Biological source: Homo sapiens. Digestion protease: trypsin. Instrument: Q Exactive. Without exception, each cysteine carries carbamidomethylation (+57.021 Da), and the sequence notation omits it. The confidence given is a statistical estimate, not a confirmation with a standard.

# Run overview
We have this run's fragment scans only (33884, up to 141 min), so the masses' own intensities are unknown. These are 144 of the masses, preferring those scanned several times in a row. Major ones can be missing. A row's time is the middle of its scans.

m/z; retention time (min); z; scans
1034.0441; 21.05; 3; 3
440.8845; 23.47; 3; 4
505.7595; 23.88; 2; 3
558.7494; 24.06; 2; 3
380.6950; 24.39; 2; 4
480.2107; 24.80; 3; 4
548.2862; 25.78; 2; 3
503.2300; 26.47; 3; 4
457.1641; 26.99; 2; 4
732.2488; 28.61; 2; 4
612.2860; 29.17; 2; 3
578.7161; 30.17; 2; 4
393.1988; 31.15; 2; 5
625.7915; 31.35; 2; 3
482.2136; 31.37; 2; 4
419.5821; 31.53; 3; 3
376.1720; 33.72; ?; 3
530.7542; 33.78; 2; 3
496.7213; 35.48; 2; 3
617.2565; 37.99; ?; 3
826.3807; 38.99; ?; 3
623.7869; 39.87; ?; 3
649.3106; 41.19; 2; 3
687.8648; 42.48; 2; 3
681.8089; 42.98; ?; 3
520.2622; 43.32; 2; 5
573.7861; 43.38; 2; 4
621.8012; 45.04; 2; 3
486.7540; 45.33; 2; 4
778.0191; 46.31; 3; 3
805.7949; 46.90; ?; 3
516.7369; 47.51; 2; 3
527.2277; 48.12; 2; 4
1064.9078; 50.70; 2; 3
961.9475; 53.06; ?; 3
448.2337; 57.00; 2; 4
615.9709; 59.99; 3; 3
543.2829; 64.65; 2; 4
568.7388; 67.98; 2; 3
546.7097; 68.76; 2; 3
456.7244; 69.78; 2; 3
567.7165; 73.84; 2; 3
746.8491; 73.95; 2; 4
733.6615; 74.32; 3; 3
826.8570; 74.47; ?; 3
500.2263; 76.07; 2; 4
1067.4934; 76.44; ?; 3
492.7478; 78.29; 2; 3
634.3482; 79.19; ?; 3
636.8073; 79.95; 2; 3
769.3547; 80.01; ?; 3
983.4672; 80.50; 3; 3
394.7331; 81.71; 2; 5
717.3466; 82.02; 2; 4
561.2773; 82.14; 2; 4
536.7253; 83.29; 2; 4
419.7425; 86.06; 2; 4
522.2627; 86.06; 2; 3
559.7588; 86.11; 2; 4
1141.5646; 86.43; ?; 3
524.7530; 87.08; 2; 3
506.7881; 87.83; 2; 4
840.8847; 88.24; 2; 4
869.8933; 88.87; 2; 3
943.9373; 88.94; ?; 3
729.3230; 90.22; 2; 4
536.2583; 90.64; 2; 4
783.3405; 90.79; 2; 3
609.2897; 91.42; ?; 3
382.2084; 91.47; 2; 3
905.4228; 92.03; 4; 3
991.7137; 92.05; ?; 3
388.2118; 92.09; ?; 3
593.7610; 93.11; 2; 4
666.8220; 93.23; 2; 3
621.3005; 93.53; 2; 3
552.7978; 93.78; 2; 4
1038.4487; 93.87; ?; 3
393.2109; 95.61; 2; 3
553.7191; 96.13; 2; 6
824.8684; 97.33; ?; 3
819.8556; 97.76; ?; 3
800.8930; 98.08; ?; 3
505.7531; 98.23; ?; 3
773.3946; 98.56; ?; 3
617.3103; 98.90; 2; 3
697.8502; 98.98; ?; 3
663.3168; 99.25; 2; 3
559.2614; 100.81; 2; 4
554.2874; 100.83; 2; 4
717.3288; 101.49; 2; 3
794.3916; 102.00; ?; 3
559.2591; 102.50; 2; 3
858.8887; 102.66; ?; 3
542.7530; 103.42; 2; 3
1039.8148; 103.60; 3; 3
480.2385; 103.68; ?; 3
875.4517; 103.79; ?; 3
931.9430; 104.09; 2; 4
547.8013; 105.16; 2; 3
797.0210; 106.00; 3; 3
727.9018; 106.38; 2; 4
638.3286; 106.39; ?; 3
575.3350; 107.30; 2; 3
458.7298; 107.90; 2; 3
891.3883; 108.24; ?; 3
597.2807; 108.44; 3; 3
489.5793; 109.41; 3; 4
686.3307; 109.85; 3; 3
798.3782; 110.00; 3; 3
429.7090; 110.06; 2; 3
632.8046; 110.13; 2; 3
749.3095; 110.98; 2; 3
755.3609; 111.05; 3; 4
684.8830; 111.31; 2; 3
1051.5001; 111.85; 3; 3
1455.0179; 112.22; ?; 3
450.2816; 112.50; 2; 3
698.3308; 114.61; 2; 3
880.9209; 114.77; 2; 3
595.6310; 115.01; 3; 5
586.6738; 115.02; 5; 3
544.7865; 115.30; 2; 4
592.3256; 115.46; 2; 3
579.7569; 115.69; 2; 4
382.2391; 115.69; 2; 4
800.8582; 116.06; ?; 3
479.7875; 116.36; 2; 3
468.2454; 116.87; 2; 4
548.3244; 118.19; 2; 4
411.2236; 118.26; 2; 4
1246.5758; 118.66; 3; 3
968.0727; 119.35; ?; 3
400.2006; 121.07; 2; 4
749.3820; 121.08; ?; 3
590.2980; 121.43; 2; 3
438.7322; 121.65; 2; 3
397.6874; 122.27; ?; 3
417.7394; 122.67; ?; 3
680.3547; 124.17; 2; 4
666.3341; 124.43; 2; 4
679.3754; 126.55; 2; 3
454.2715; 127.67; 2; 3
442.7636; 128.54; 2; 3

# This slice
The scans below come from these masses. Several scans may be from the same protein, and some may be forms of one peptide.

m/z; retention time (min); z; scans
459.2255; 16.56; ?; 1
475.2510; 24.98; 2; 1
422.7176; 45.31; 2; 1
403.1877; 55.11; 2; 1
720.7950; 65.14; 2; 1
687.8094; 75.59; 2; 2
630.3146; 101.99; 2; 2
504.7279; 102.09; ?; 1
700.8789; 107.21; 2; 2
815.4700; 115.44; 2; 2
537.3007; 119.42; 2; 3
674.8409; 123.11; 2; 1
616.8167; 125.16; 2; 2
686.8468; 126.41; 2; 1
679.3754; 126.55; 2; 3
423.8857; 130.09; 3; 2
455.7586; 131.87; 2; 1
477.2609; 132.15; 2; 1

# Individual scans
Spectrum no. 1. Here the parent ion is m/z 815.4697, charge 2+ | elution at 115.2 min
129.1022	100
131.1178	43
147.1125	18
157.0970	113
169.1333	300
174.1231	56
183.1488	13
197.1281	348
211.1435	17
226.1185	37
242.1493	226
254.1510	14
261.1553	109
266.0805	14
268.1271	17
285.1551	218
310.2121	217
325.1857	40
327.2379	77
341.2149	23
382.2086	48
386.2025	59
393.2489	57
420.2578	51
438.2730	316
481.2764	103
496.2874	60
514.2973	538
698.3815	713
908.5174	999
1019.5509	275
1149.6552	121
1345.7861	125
Peptide: (+43.01)-LQPVLQPLPSPGVGGK
Posterior probability: 0.90
Ions assigned: 129.1022 -> a1 | 147.1125 -> y1 | 157.0970 -> b1 | 169.1333 -> internal-PV-CO | 183.1488 -> internal-PL-CO | 197.1281 -> internal-PV | 211.1435 -> internal-PL | 226.1185 -> internal-QP | 242.1493 -> internal-LQ | 254.1510 -> internal-PGV | 261.1553 -> y3 | 268.1271 -> b2-NH3 | 285.1551 -> b2 | 310.2121 -> internal-PVL | 325.1857 -> internal-QPV | 341.2149 -> internal-VLQ | 382.2086 -> b3 | 438.2730 -> internal-QPVL | 481.2764 -> b4 | 514.2973 -> y6 | 698.3815 -> y8 | 908.5174 -> y10 | 1019.5509 -> y11-NH3 | 1149.6552 -> y12 | 1345.7861 -> y14

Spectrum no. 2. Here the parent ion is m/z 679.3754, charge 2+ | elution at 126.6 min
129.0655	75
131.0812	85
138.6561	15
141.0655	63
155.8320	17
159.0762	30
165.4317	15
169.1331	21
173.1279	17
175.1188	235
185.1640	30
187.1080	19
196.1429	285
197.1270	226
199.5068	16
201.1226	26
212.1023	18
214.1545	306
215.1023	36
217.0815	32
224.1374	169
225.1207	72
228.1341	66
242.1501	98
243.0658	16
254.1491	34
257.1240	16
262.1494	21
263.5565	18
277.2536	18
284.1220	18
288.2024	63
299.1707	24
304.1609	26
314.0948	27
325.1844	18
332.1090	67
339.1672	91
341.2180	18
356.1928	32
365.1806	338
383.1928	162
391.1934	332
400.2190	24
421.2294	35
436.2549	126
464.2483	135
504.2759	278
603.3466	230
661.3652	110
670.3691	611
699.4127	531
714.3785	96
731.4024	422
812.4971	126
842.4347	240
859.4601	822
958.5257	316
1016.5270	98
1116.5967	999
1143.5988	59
Peptide: QLGTVQQVISER
Posterior probability: 0.99
Ions assigned: 131.0812 -> internal-GT-CO | 141.0655 -> internal-GT-H2O | 159.0762 -> internal-GT | 173.1279 -> internal-TV-CO | 175.1188 -> y1 | 201.1226 -> internal-TV | 214.1545 -> a2 | 217.0815 -> internal-SE | 224.1374 -> b2-H2O | 225.1207 -> b2-NH3 | 228.1341 -> internal-VQ | 242.1501 -> b2 | 257.1240 -> internal-QQ | 299.1707 -> b3 | 304.1609 -> y2 | 341.2180 -> internal-QVI | 356.1928 -> internal-VQQ | 383.1928 -> b4-NH3 | 391.1934 -> y3 | 400.2190 -> b4 | 421.2294 -> y7-H2O²⁺ | 504.2759 -> y4 | 603.3466 -> y5 | 670.3691 -> precursor-H2O²⁺ | 714.3785 -> y6-NH3 | 731.4024 -> y6 | 842.4347 -> y7-NH3 | 859.4601 -> y7 | 958.5257 -> y8 | 1116.5967 -> y10

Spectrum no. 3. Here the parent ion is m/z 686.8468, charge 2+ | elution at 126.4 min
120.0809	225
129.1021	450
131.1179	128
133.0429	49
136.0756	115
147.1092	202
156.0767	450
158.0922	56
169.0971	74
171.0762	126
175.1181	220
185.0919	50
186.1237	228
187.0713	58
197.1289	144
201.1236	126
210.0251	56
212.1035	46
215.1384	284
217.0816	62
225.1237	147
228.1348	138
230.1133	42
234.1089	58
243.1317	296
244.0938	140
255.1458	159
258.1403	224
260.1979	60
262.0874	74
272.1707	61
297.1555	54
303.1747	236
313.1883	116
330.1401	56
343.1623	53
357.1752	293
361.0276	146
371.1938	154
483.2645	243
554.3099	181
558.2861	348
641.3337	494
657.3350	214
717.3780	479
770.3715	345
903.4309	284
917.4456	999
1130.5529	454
Peptide: IENVFESAPNPR
Posterior probability: 0.99
Ions assigned: 120.0809 -> imm(F) | 158.0922 -> y1-NH3 | 169.0971 -> internal-AP | 175.1181 -> y1 | 212.1035 -> internal-PN | 215.1384 -> a2 | 217.0816 -> internal-ES | 225.1237 -> b2-H2O | 243.1317 -> b2 | 244.0938 -> internal-EN | 255.1458 -> y2-NH3 | 272.1707 -> y2 | 343.1623 -> internal-ENV | 357.1752 -> b3 | 483.2645 -> y4 | 641.3337 -> y6 | 770.3715 -> y7 | 917.4456 -> y8 | 1130.5529 -> y10

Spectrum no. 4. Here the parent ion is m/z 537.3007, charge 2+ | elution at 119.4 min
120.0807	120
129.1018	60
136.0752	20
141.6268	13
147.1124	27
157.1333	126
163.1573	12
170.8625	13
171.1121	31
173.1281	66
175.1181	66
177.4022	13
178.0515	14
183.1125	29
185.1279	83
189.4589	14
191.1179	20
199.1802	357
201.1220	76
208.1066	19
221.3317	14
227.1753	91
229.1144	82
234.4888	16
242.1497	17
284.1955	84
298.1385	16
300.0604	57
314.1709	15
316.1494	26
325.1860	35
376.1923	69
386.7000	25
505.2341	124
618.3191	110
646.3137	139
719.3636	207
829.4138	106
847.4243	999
Peptide: ILGATIENSR
Posterior probability: 0.99
Ions assigned: 171.1121 -> internal-LG | 175.1181 -> y1 | 199.1802 -> a2 | 227.1753 -> b2 | 242.1497 -> internal-LGA | 284.1955 -> b3 | 376.1923 -> y3 | 386.7000 -> y7-H2O²⁺ | 505.2341 -> y4 | 618.3191 -> y5 | 719.3636 -> y6 | 829.4138 -> y8-H2O | 847.4243 -> y8

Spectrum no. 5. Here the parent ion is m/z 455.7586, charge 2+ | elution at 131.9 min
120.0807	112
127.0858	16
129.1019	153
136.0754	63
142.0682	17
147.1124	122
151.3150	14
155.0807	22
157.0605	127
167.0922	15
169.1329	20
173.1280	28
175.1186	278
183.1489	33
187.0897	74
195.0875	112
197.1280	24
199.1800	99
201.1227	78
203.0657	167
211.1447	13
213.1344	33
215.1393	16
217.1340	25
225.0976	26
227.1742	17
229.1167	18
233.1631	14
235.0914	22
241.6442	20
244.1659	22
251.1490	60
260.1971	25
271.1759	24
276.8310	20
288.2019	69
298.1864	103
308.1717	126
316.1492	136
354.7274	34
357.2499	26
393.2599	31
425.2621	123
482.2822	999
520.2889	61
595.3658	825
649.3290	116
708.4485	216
Peptide: SDILGHLR
Posterior probability: 0.99
Ions assigned: 167.0922 -> internal-GH-CO | 175.1186 -> y1 | 195.0875 -> internal-GH | 199.1800 -> internal-IL-CO | 201.1227 -> internal-DI-CO | 203.0657 -> b2 | 227.1742 -> internal-IL | 229.1167 -> internal-DI | 241.6442 -> y4²⁺ | 251.1490 -> internal-HL | 271.1759 -> y2-NH3 | 288.2019 -> y2 | 298.1864 -> y5²⁺ | 308.1717 -> internal-LGH | 316.1492 -> b3 | 354.7274 -> y6²⁺ | 425.2621 -> y3 | 482.2822 -> y4 | 595.3658 -> y5 | 708.4485 -> y6

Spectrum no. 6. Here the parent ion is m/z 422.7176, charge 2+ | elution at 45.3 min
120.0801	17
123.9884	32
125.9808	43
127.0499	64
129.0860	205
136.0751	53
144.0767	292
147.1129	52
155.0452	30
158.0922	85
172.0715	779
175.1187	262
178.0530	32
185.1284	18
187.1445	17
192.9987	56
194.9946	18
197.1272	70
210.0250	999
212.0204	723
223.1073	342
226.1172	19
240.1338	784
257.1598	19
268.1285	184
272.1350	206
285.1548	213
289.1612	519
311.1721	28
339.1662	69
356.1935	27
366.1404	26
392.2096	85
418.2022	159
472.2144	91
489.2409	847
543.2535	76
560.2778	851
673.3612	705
Peptide: (+43.01)-QLAAENR
Posterior probability: 0.85
Other contenders: anything else (prob. 0.15)
Ions assigned: 144.0767 -> a1 | 158.0922 -> y1-NH3 | 172.0715 -> b1 | 175.1187 -> y1 | 185.1284 -> internal-LA | 257.1598 -> a2 | 268.1285 -> b2-NH3 | 272.1350 -> y2-NH3 | 285.1548 -> b2 | 289.1612 -> y2 | 339.1662 -> b3-NH3 | 356.1935 -> b3 | 418.2022 -> y3 | 472.2144 -> y4-NH3 | 489.2409 -> y4 | 543.2535 -> y5-NH3 | 560.2778 -> y5 | 673.3612 -> y6

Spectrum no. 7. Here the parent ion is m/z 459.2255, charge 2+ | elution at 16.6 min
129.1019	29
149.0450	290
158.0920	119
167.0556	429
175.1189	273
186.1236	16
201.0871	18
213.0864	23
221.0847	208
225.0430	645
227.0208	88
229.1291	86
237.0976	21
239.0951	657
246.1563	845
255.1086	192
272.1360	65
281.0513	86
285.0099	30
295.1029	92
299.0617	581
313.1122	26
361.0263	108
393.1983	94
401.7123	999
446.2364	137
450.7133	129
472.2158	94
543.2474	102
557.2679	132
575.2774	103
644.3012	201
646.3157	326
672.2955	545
Peptide: DRAEAEAR
Posterior probability: 0.99
Ions assigned: 158.0920 -> y1-NH3 | 175.1189 -> y1 | 201.0871 -> internal-AE | 229.1291 -> y2-NH3 | 246.1563 -> y2 | 255.1086 -> b2-NH3 | 272.1360 -> b2 | 393.1983 -> y7-NH3²⁺ | 401.7123 -> y7²⁺ | 446.2364 -> y4 | 450.7133 -> precursor-NH3²⁺ | 472.2158 -> b4 | 543.2474 -> b5 | 557.2679 -> y5-H2O | 575.2774 -> y5 | 644.3012 -> a6 | 646.3157 -> y6 | 672.2955 -> b6

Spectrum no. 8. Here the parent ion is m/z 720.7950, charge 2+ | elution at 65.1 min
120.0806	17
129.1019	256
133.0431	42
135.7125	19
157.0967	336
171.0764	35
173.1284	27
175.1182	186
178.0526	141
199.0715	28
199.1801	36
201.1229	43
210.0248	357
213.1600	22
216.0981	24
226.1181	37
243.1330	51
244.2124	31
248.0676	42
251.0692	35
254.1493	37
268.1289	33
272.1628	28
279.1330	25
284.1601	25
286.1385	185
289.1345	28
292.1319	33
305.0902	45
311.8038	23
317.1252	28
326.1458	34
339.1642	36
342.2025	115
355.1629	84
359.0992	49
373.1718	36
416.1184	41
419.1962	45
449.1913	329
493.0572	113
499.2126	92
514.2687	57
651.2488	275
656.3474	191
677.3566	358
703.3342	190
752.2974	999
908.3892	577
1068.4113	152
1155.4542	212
Peptide: (+43.01)-LESCGVTSDNCR
Posterior probability: 0.90
Ions assigned: 129.1019 -> a1 | 133.0431 -> imm(C(cam)) | 157.0967 -> b1 | 173.1284 -> internal-VT-CO | 175.1182 -> y1 | 201.1229 -> internal-VT | 248.0676 -> internal-SC | 268.1289 -> b2-H2O | 286.1385 -> b2 | 305.0902 -> internal-SCG | 317.1252 -> internal-CGV | 355.1629 -> b3-H2O | 373.1718 -> b3 | 449.1913 -> y3 | 651.2488 -> y5 | 752.2974 -> y6 | 908.3892 -> y8 | 1068.4113 -> y9 | 1155.4542 -> y10

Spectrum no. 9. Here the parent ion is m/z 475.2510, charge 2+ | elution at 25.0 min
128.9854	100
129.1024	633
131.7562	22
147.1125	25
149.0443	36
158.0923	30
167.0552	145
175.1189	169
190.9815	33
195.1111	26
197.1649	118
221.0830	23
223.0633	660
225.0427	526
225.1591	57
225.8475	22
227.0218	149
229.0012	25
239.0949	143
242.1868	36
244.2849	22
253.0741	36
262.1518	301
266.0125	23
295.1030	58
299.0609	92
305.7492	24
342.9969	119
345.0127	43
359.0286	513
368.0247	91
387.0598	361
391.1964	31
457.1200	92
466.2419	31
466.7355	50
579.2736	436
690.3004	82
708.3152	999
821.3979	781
Peptide: KLESTESR
Posterior probability: 0.99
Ions assigned: 158.0923 -> y1-NH3 | 175.1189 -> y1 | 225.1591 -> b2-NH3 | 242.1868 -> b2 | 262.1518 -> y2 | 391.1964 -> y3 | 466.2419 -> precursor-H2O²⁺ | 466.7355 -> precursor-NH3²⁺ | 579.2736 -> y5 | 690.3004 -> y6-H2O | 708.3152 -> y6 | 821.3979 -> y7

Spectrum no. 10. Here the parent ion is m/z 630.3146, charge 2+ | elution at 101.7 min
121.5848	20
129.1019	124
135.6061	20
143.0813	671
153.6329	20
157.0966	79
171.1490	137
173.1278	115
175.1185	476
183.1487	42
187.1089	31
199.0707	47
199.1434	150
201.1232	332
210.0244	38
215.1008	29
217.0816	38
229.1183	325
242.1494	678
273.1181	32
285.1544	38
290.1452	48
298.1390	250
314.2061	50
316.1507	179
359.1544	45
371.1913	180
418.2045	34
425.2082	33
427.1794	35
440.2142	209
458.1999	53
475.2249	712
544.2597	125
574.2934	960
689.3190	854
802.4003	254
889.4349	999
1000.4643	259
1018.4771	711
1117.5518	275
Peptide: (+43.01)-VVESLDVGQDR
Posterior probability: 0.85
Other contenders: anything else (prob. 0.15)
Ions assigned: 129.1019 -> internal-VG-CO | 143.0813 -> b1 | 157.0966 -> internal-VG | 173.1278 -> internal-SL-CO | 175.1185 -> y1 | 187.1089 -> internal-DV-CO | 199.0707 -> internal-ES-H2O | 201.1232 -> internal-SL | 215.1008 -> internal-DV | 217.0816 -> internal-ES | 229.1183 -> internal-VE | 242.1494 -> b2 | 273.1181 -> y2-NH3 | 285.1544 -> internal-VGQ | 290.1452 -> y2 | 298.1390 -> internal-VES-H2O | 316.1507 -> internal-VES | 371.1913 -> b3 | 418.2045 -> y3 | 440.2142 -> b4-H2O | 458.1999 -> y4-NH3 | 475.2249 -> y4 | 574.2934 -> y5 | 689.3190 -> y6 | 802.4003 -> y7 | 889.4349 -> y8 | 1000.4643 -> y9-H2O | 1018.4771 -> y9 | 1117.5518 -> y10

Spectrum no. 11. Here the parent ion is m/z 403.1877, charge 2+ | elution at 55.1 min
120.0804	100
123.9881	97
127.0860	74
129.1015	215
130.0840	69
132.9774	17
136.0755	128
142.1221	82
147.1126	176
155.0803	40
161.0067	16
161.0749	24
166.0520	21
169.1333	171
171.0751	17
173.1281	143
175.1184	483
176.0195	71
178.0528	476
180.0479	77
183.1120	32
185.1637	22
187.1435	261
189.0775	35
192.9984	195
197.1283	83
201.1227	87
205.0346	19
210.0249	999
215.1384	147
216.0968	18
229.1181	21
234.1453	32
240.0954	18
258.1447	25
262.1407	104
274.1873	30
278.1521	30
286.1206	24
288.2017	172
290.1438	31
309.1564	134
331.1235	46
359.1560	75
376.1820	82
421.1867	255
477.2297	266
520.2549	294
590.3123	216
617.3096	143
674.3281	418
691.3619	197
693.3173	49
Peptide: MGPVMDR
Posterior probability: 0.99
Ions assigned: 161.0749 -> a2 | 175.1184 -> y1 | 286.1206 -> b3 | 290.1438 -> y2 | 309.1564 -> y5²⁺ | 421.1867 -> y3 | 520.2549 -> y4 | 617.3096 -> y5 | 674.3281 -> y6

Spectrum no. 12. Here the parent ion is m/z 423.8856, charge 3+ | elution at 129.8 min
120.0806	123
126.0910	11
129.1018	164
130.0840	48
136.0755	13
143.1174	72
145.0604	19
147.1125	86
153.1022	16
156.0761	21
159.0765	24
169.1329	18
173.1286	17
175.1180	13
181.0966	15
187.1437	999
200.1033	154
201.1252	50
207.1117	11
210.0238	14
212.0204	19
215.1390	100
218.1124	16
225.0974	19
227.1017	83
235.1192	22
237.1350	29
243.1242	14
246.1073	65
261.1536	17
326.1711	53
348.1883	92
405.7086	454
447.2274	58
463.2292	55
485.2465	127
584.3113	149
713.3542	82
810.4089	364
Peptide: TLSGTPEVHSNK
Posterior probability: 0.99
Ions assigned: 129.1018 -> y1-H2O | 130.0840 -> y1-NH3 | 145.0604 -> internal-SG | 147.1125 -> y1 | 159.0765 -> internal-GT | 187.1437 -> a2 | 215.1390 -> b2 | 225.0974 -> internal-HS | 227.1017 -> internal-PE | 237.1350 -> internal-VH | 243.1242 -> y4²⁺ | 246.1073 -> internal-SGT | 261.1536 -> y2 | 326.1711 -> internal-PEV | 348.1883 -> y3 | 405.7086 -> y7²⁺ | 447.2274 -> y8-H2O²⁺ | 463.2292 -> internal-PEVH | 485.2465 -> y4 | 584.3113 -> y5 | 713.3542 -> y6 | 810.4089 -> y7

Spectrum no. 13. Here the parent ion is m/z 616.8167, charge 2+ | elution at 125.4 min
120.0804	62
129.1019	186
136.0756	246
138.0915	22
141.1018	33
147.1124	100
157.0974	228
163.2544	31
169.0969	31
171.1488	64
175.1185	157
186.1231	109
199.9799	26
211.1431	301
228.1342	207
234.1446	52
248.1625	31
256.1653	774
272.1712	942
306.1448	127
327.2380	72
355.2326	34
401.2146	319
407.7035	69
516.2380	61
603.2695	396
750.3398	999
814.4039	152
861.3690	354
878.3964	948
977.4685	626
Peptide: VGVVQFSDEPR
Posterior probability: 0.99
Ions assigned: 120.0804 -> imm(F) | 129.1019 -> a2 | 157.0974 -> b2 | 175.1185 -> y1 | 228.1342 -> internal-VQ | 256.1653 -> b3 | 272.1712 -> y2 | 327.2380 -> a4 | 355.2326 -> b4 | 401.2146 -> y3 | 516.2380 -> y4 | 603.2695 -> y5 | 750.3398 -> y6 | 814.4039 -> b8-H2O | 861.3690 -> y7-NH3 | 878.3964 -> y7 | 977.4685 -> y8

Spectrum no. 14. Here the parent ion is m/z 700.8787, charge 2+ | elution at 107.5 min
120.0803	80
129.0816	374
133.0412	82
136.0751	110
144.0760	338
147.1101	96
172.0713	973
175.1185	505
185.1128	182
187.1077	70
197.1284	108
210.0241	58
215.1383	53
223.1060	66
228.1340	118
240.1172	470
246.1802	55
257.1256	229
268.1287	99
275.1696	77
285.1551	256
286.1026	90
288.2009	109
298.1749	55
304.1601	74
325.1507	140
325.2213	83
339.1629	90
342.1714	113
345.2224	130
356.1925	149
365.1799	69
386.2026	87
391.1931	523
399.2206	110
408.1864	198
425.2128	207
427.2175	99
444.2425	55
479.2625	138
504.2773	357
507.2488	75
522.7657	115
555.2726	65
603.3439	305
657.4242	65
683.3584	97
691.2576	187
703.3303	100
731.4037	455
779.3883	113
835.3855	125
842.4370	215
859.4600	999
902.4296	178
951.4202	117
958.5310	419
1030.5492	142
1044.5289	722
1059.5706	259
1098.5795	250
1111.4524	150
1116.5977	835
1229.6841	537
Relative to scan 2, this peptide measures about 43.01 Da heavier. Shared peaks include that scan's y2, y3, y4, y5, y6, y7, y8 and y10. Shifted by that mass: that scan's b2 to 285.1551.
Peptide: (+43.01)-QLGTVQQVISER
Posterior probability: 0.80
Other contenders: anything else (prob. 0.20)
Ions assigned: 144.0760 -> a1 | 172.0713 -> b1 | 175.1185 -> y1 | 228.1340 -> internal-VQ | 257.1256 -> internal-QQ | 268.1287 -> b2-NH3 | 285.1551 -> b2 | 304.1601 -> y2 | 325.1507 -> b3-NH3 | 356.1925 -> internal-VQQ | 386.2026 -> internal-GTVQ | 391.1931 -> y3 | 425.2128 -> b4-H2O | 504.2773 -> y4 | 603.3439 -> y5 | 731.4037 -> y6 | 842.4370 -> y7-NH3 | 859.4600 -> y7 | 958.5310 -> y8 | 1059.5706 -> y9 | 1098.5795 -> y10-H2O | 1116.5977 -> y10 | 1229.6841 -> y11

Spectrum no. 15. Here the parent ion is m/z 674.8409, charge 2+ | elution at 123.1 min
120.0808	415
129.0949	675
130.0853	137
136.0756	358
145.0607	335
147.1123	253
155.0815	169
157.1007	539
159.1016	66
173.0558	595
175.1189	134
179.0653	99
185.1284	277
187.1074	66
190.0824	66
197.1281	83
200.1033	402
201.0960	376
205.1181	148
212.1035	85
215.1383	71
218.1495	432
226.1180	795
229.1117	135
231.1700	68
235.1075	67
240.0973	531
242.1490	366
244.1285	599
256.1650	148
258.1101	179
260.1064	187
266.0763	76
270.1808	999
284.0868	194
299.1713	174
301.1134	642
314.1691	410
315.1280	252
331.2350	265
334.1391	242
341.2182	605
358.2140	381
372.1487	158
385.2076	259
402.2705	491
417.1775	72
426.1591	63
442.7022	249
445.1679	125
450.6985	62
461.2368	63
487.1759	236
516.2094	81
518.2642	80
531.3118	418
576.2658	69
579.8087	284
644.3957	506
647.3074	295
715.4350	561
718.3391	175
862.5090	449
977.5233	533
Peptide: (+43.01)-EQADFAIEALAK
Posterior probability: 0.70
Other contenders: (+43.01)-EQADFALEALAK (prob. 0.20)
Ions assigned for the leading candidate: 120.0808 -> imm(F) | 130.0853 -> y1-NH3 | 145.0607 -> a1 | 147.1123 -> y1 | 173.0558 -> b1 | 218.1495 -> y2 | 256.1650 -> internal-ALA | 284.0868 -> b2-NH3 | 301.1134 -> b2 | 314.1691 -> internal-AIE | 315.1280 -> internal-QAD | 331.2350 -> y3 | 334.1391 -> internal-ADF | 358.2140 -> y7²⁺ | 372.1487 -> b3 | 385.2076 -> internal-AIEA | 402.2705 -> y4 | 461.2368 -> internal-FAIE | 487.1759 -> b4 | 531.3118 -> y5 | 579.8087 -> y11-H2O²⁺ | 644.3957 -> y6 | 715.4350 -> y7 | 862.5090 -> y8 | 977.5233 -> y9

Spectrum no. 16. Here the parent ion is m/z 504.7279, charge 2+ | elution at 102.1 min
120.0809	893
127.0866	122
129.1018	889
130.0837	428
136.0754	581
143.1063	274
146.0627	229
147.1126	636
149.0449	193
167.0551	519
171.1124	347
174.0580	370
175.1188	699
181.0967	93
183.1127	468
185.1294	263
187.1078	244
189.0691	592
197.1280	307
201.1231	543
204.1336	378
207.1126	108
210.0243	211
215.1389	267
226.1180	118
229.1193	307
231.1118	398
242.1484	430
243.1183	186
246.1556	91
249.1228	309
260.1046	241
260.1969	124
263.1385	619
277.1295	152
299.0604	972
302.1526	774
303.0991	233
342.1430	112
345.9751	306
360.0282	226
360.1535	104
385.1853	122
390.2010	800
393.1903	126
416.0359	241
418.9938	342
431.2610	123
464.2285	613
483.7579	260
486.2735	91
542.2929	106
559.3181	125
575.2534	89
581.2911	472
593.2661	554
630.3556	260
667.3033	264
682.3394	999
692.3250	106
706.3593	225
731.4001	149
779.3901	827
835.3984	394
Peptide: (+42.01)-MELEAMSR
Posterior probability: 0.99
Ions assigned: 146.0627 -> a1 | 174.0580 -> b1 | 175.1188 -> y1 | 303.0991 -> b2 | 393.1903 -> y3 | 464.2285 -> y4 | 575.2534 -> y5-H2O | 593.2661 -> y5 | 706.3593 -> y6 | 835.3984 -> y7

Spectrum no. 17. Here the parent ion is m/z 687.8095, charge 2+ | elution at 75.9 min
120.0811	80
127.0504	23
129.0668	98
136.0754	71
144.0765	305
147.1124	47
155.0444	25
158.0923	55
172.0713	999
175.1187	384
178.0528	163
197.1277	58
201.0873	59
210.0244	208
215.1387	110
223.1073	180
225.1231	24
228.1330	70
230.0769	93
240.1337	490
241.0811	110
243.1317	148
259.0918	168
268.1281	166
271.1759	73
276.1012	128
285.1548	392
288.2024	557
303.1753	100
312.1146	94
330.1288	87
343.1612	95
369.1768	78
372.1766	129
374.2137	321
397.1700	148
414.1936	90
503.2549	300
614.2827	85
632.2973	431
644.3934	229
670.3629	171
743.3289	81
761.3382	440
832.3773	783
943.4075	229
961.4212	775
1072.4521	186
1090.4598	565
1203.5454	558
Peptide: (+43.01)-QLEEAEEEAQR
Posterior probability: 0.85
Other contenders: anything else (prob. 0.15)
Ions assigned: 144.0765 -> a1 | 158.0923 -> y1-NH3 | 172.0713 -> b1 | 175.1187 -> y1 | 201.0873 -> internal-EA | 215.1387 -> internal-LE-CO | 225.1231 -> internal-LE-H2O | 241.0811 -> internal-EE-H2O | 243.1317 -> internal-LE | 259.0918 -> internal-EE | 268.1281 -> b2-NH3 | 285.1548 -> b2 | 303.1753 -> y2 | 330.1288 -> internal-EEA | 372.1766 -> internal-LEE | 374.2137 -> y3 | 397.1700 -> b3-NH3 | 414.1936 -> b3 | 503.2549 -> y4 | 614.2827 -> b5 | 632.2973 -> y5 | 761.3382 -> y6 | 832.3773 -> y7 | 943.4075 -> y8-H2O | 961.4212 -> y8 | 1072.4521 -> b9 | 1090.4598 -> y9 | 1203.5454 -> y10

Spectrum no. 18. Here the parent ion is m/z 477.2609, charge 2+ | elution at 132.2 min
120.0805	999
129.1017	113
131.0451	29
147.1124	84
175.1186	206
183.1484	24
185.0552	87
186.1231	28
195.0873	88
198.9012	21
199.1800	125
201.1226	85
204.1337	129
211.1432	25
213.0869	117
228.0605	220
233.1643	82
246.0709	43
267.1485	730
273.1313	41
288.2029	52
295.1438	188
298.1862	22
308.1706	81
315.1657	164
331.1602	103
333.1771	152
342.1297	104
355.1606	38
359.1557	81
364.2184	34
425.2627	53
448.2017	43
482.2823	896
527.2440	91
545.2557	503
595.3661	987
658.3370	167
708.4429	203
Relative to scan 5, the neutral mass is about 43.00 Da heavier. Recurring here: that scan's y1, y2, y3, y4, y5, y5²⁺ and y6. Shifted by that mass: that scan's b2 to 246.0709, b3 to 359.1557.
Peptide: (+43.01)-SDILGHLR
Posterior probability: 0.90
Ions assigned: 131.0451 -> b1 | 175.1186 -> y1 | 228.0605 -> b2-H2O | 246.0709 -> b2 | 288.2029 -> y2 | 298.1862 -> y5²⁺ | 308.1706 -> internal-LGH | 331.1602 -> a3 | 359.1557 -> b3 | 425.2627 -> y3 | 482.2823 -> y4 | 595.3661 -> y5 | 708.4429 -> y6

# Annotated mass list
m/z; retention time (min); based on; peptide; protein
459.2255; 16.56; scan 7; DRAEAEAR; MYH9 (or a close relative)
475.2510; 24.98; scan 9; KLESTESR; LMNA
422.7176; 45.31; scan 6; (+43.01)-QLAAENR; MYH9
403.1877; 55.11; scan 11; MGPVMDR; HNRNPM
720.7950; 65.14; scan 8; (+43.01)-LESCGVTSDNCR; RNH1
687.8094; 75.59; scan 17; (+43.01)-QLEEAEEEAQR; MYH9
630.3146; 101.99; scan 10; (+43.01)-VVESLDVGQDR; COL6A3
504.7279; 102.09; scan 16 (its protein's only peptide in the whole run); (+42.01)-MELEAMSR; TMEM258 (rests on one peptide)
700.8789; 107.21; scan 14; (+43.01)-QLGTVQQVISER (uncertain); COL6A3, if the peptide is right
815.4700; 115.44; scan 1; (+43.01)-LQPVLQPLPSPGVGGK; COL6A3
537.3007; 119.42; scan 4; ILGATIENSR; KRT19 (or a close relative)
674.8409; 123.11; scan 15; (+43.01)-EQADFAIEALAK (I or L uncertain); MYH9 (or a close relative)
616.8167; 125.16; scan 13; VGVVQFSDEPR; COL6A3
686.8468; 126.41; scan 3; IENVFESAPNPR; COL6A3
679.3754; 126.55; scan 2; QLGTVQQVISER; COL6A3
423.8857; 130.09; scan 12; TLSGTPEVHSNK; COL6A3
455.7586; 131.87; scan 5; SDILGHLR; COL6A3
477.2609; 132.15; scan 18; (+43.01)-SDILGHLR; COL6A3

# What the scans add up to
- Scans 1, 2, 3, 5, 10, 12, 13 and 18: 7 peptides of Collagen alpha-3(VI) chain (COL6A3, P12111). These scans cover residues 281-291, 626-637, 700-707, 1054-1064, 1193-1204, 1216-1231 and 2723-2734 of its 3177 residues. Scan 14 may belong here too.
- Scans 6, 7, 15 and 17: 4 peptides of Myosin-9 (MYH9, P35579). These scans cover residues 408-419, 861-867, 1465-1472 and 1878-1888 of its 1960 residues. 2 of the peptides could also come from a close relative.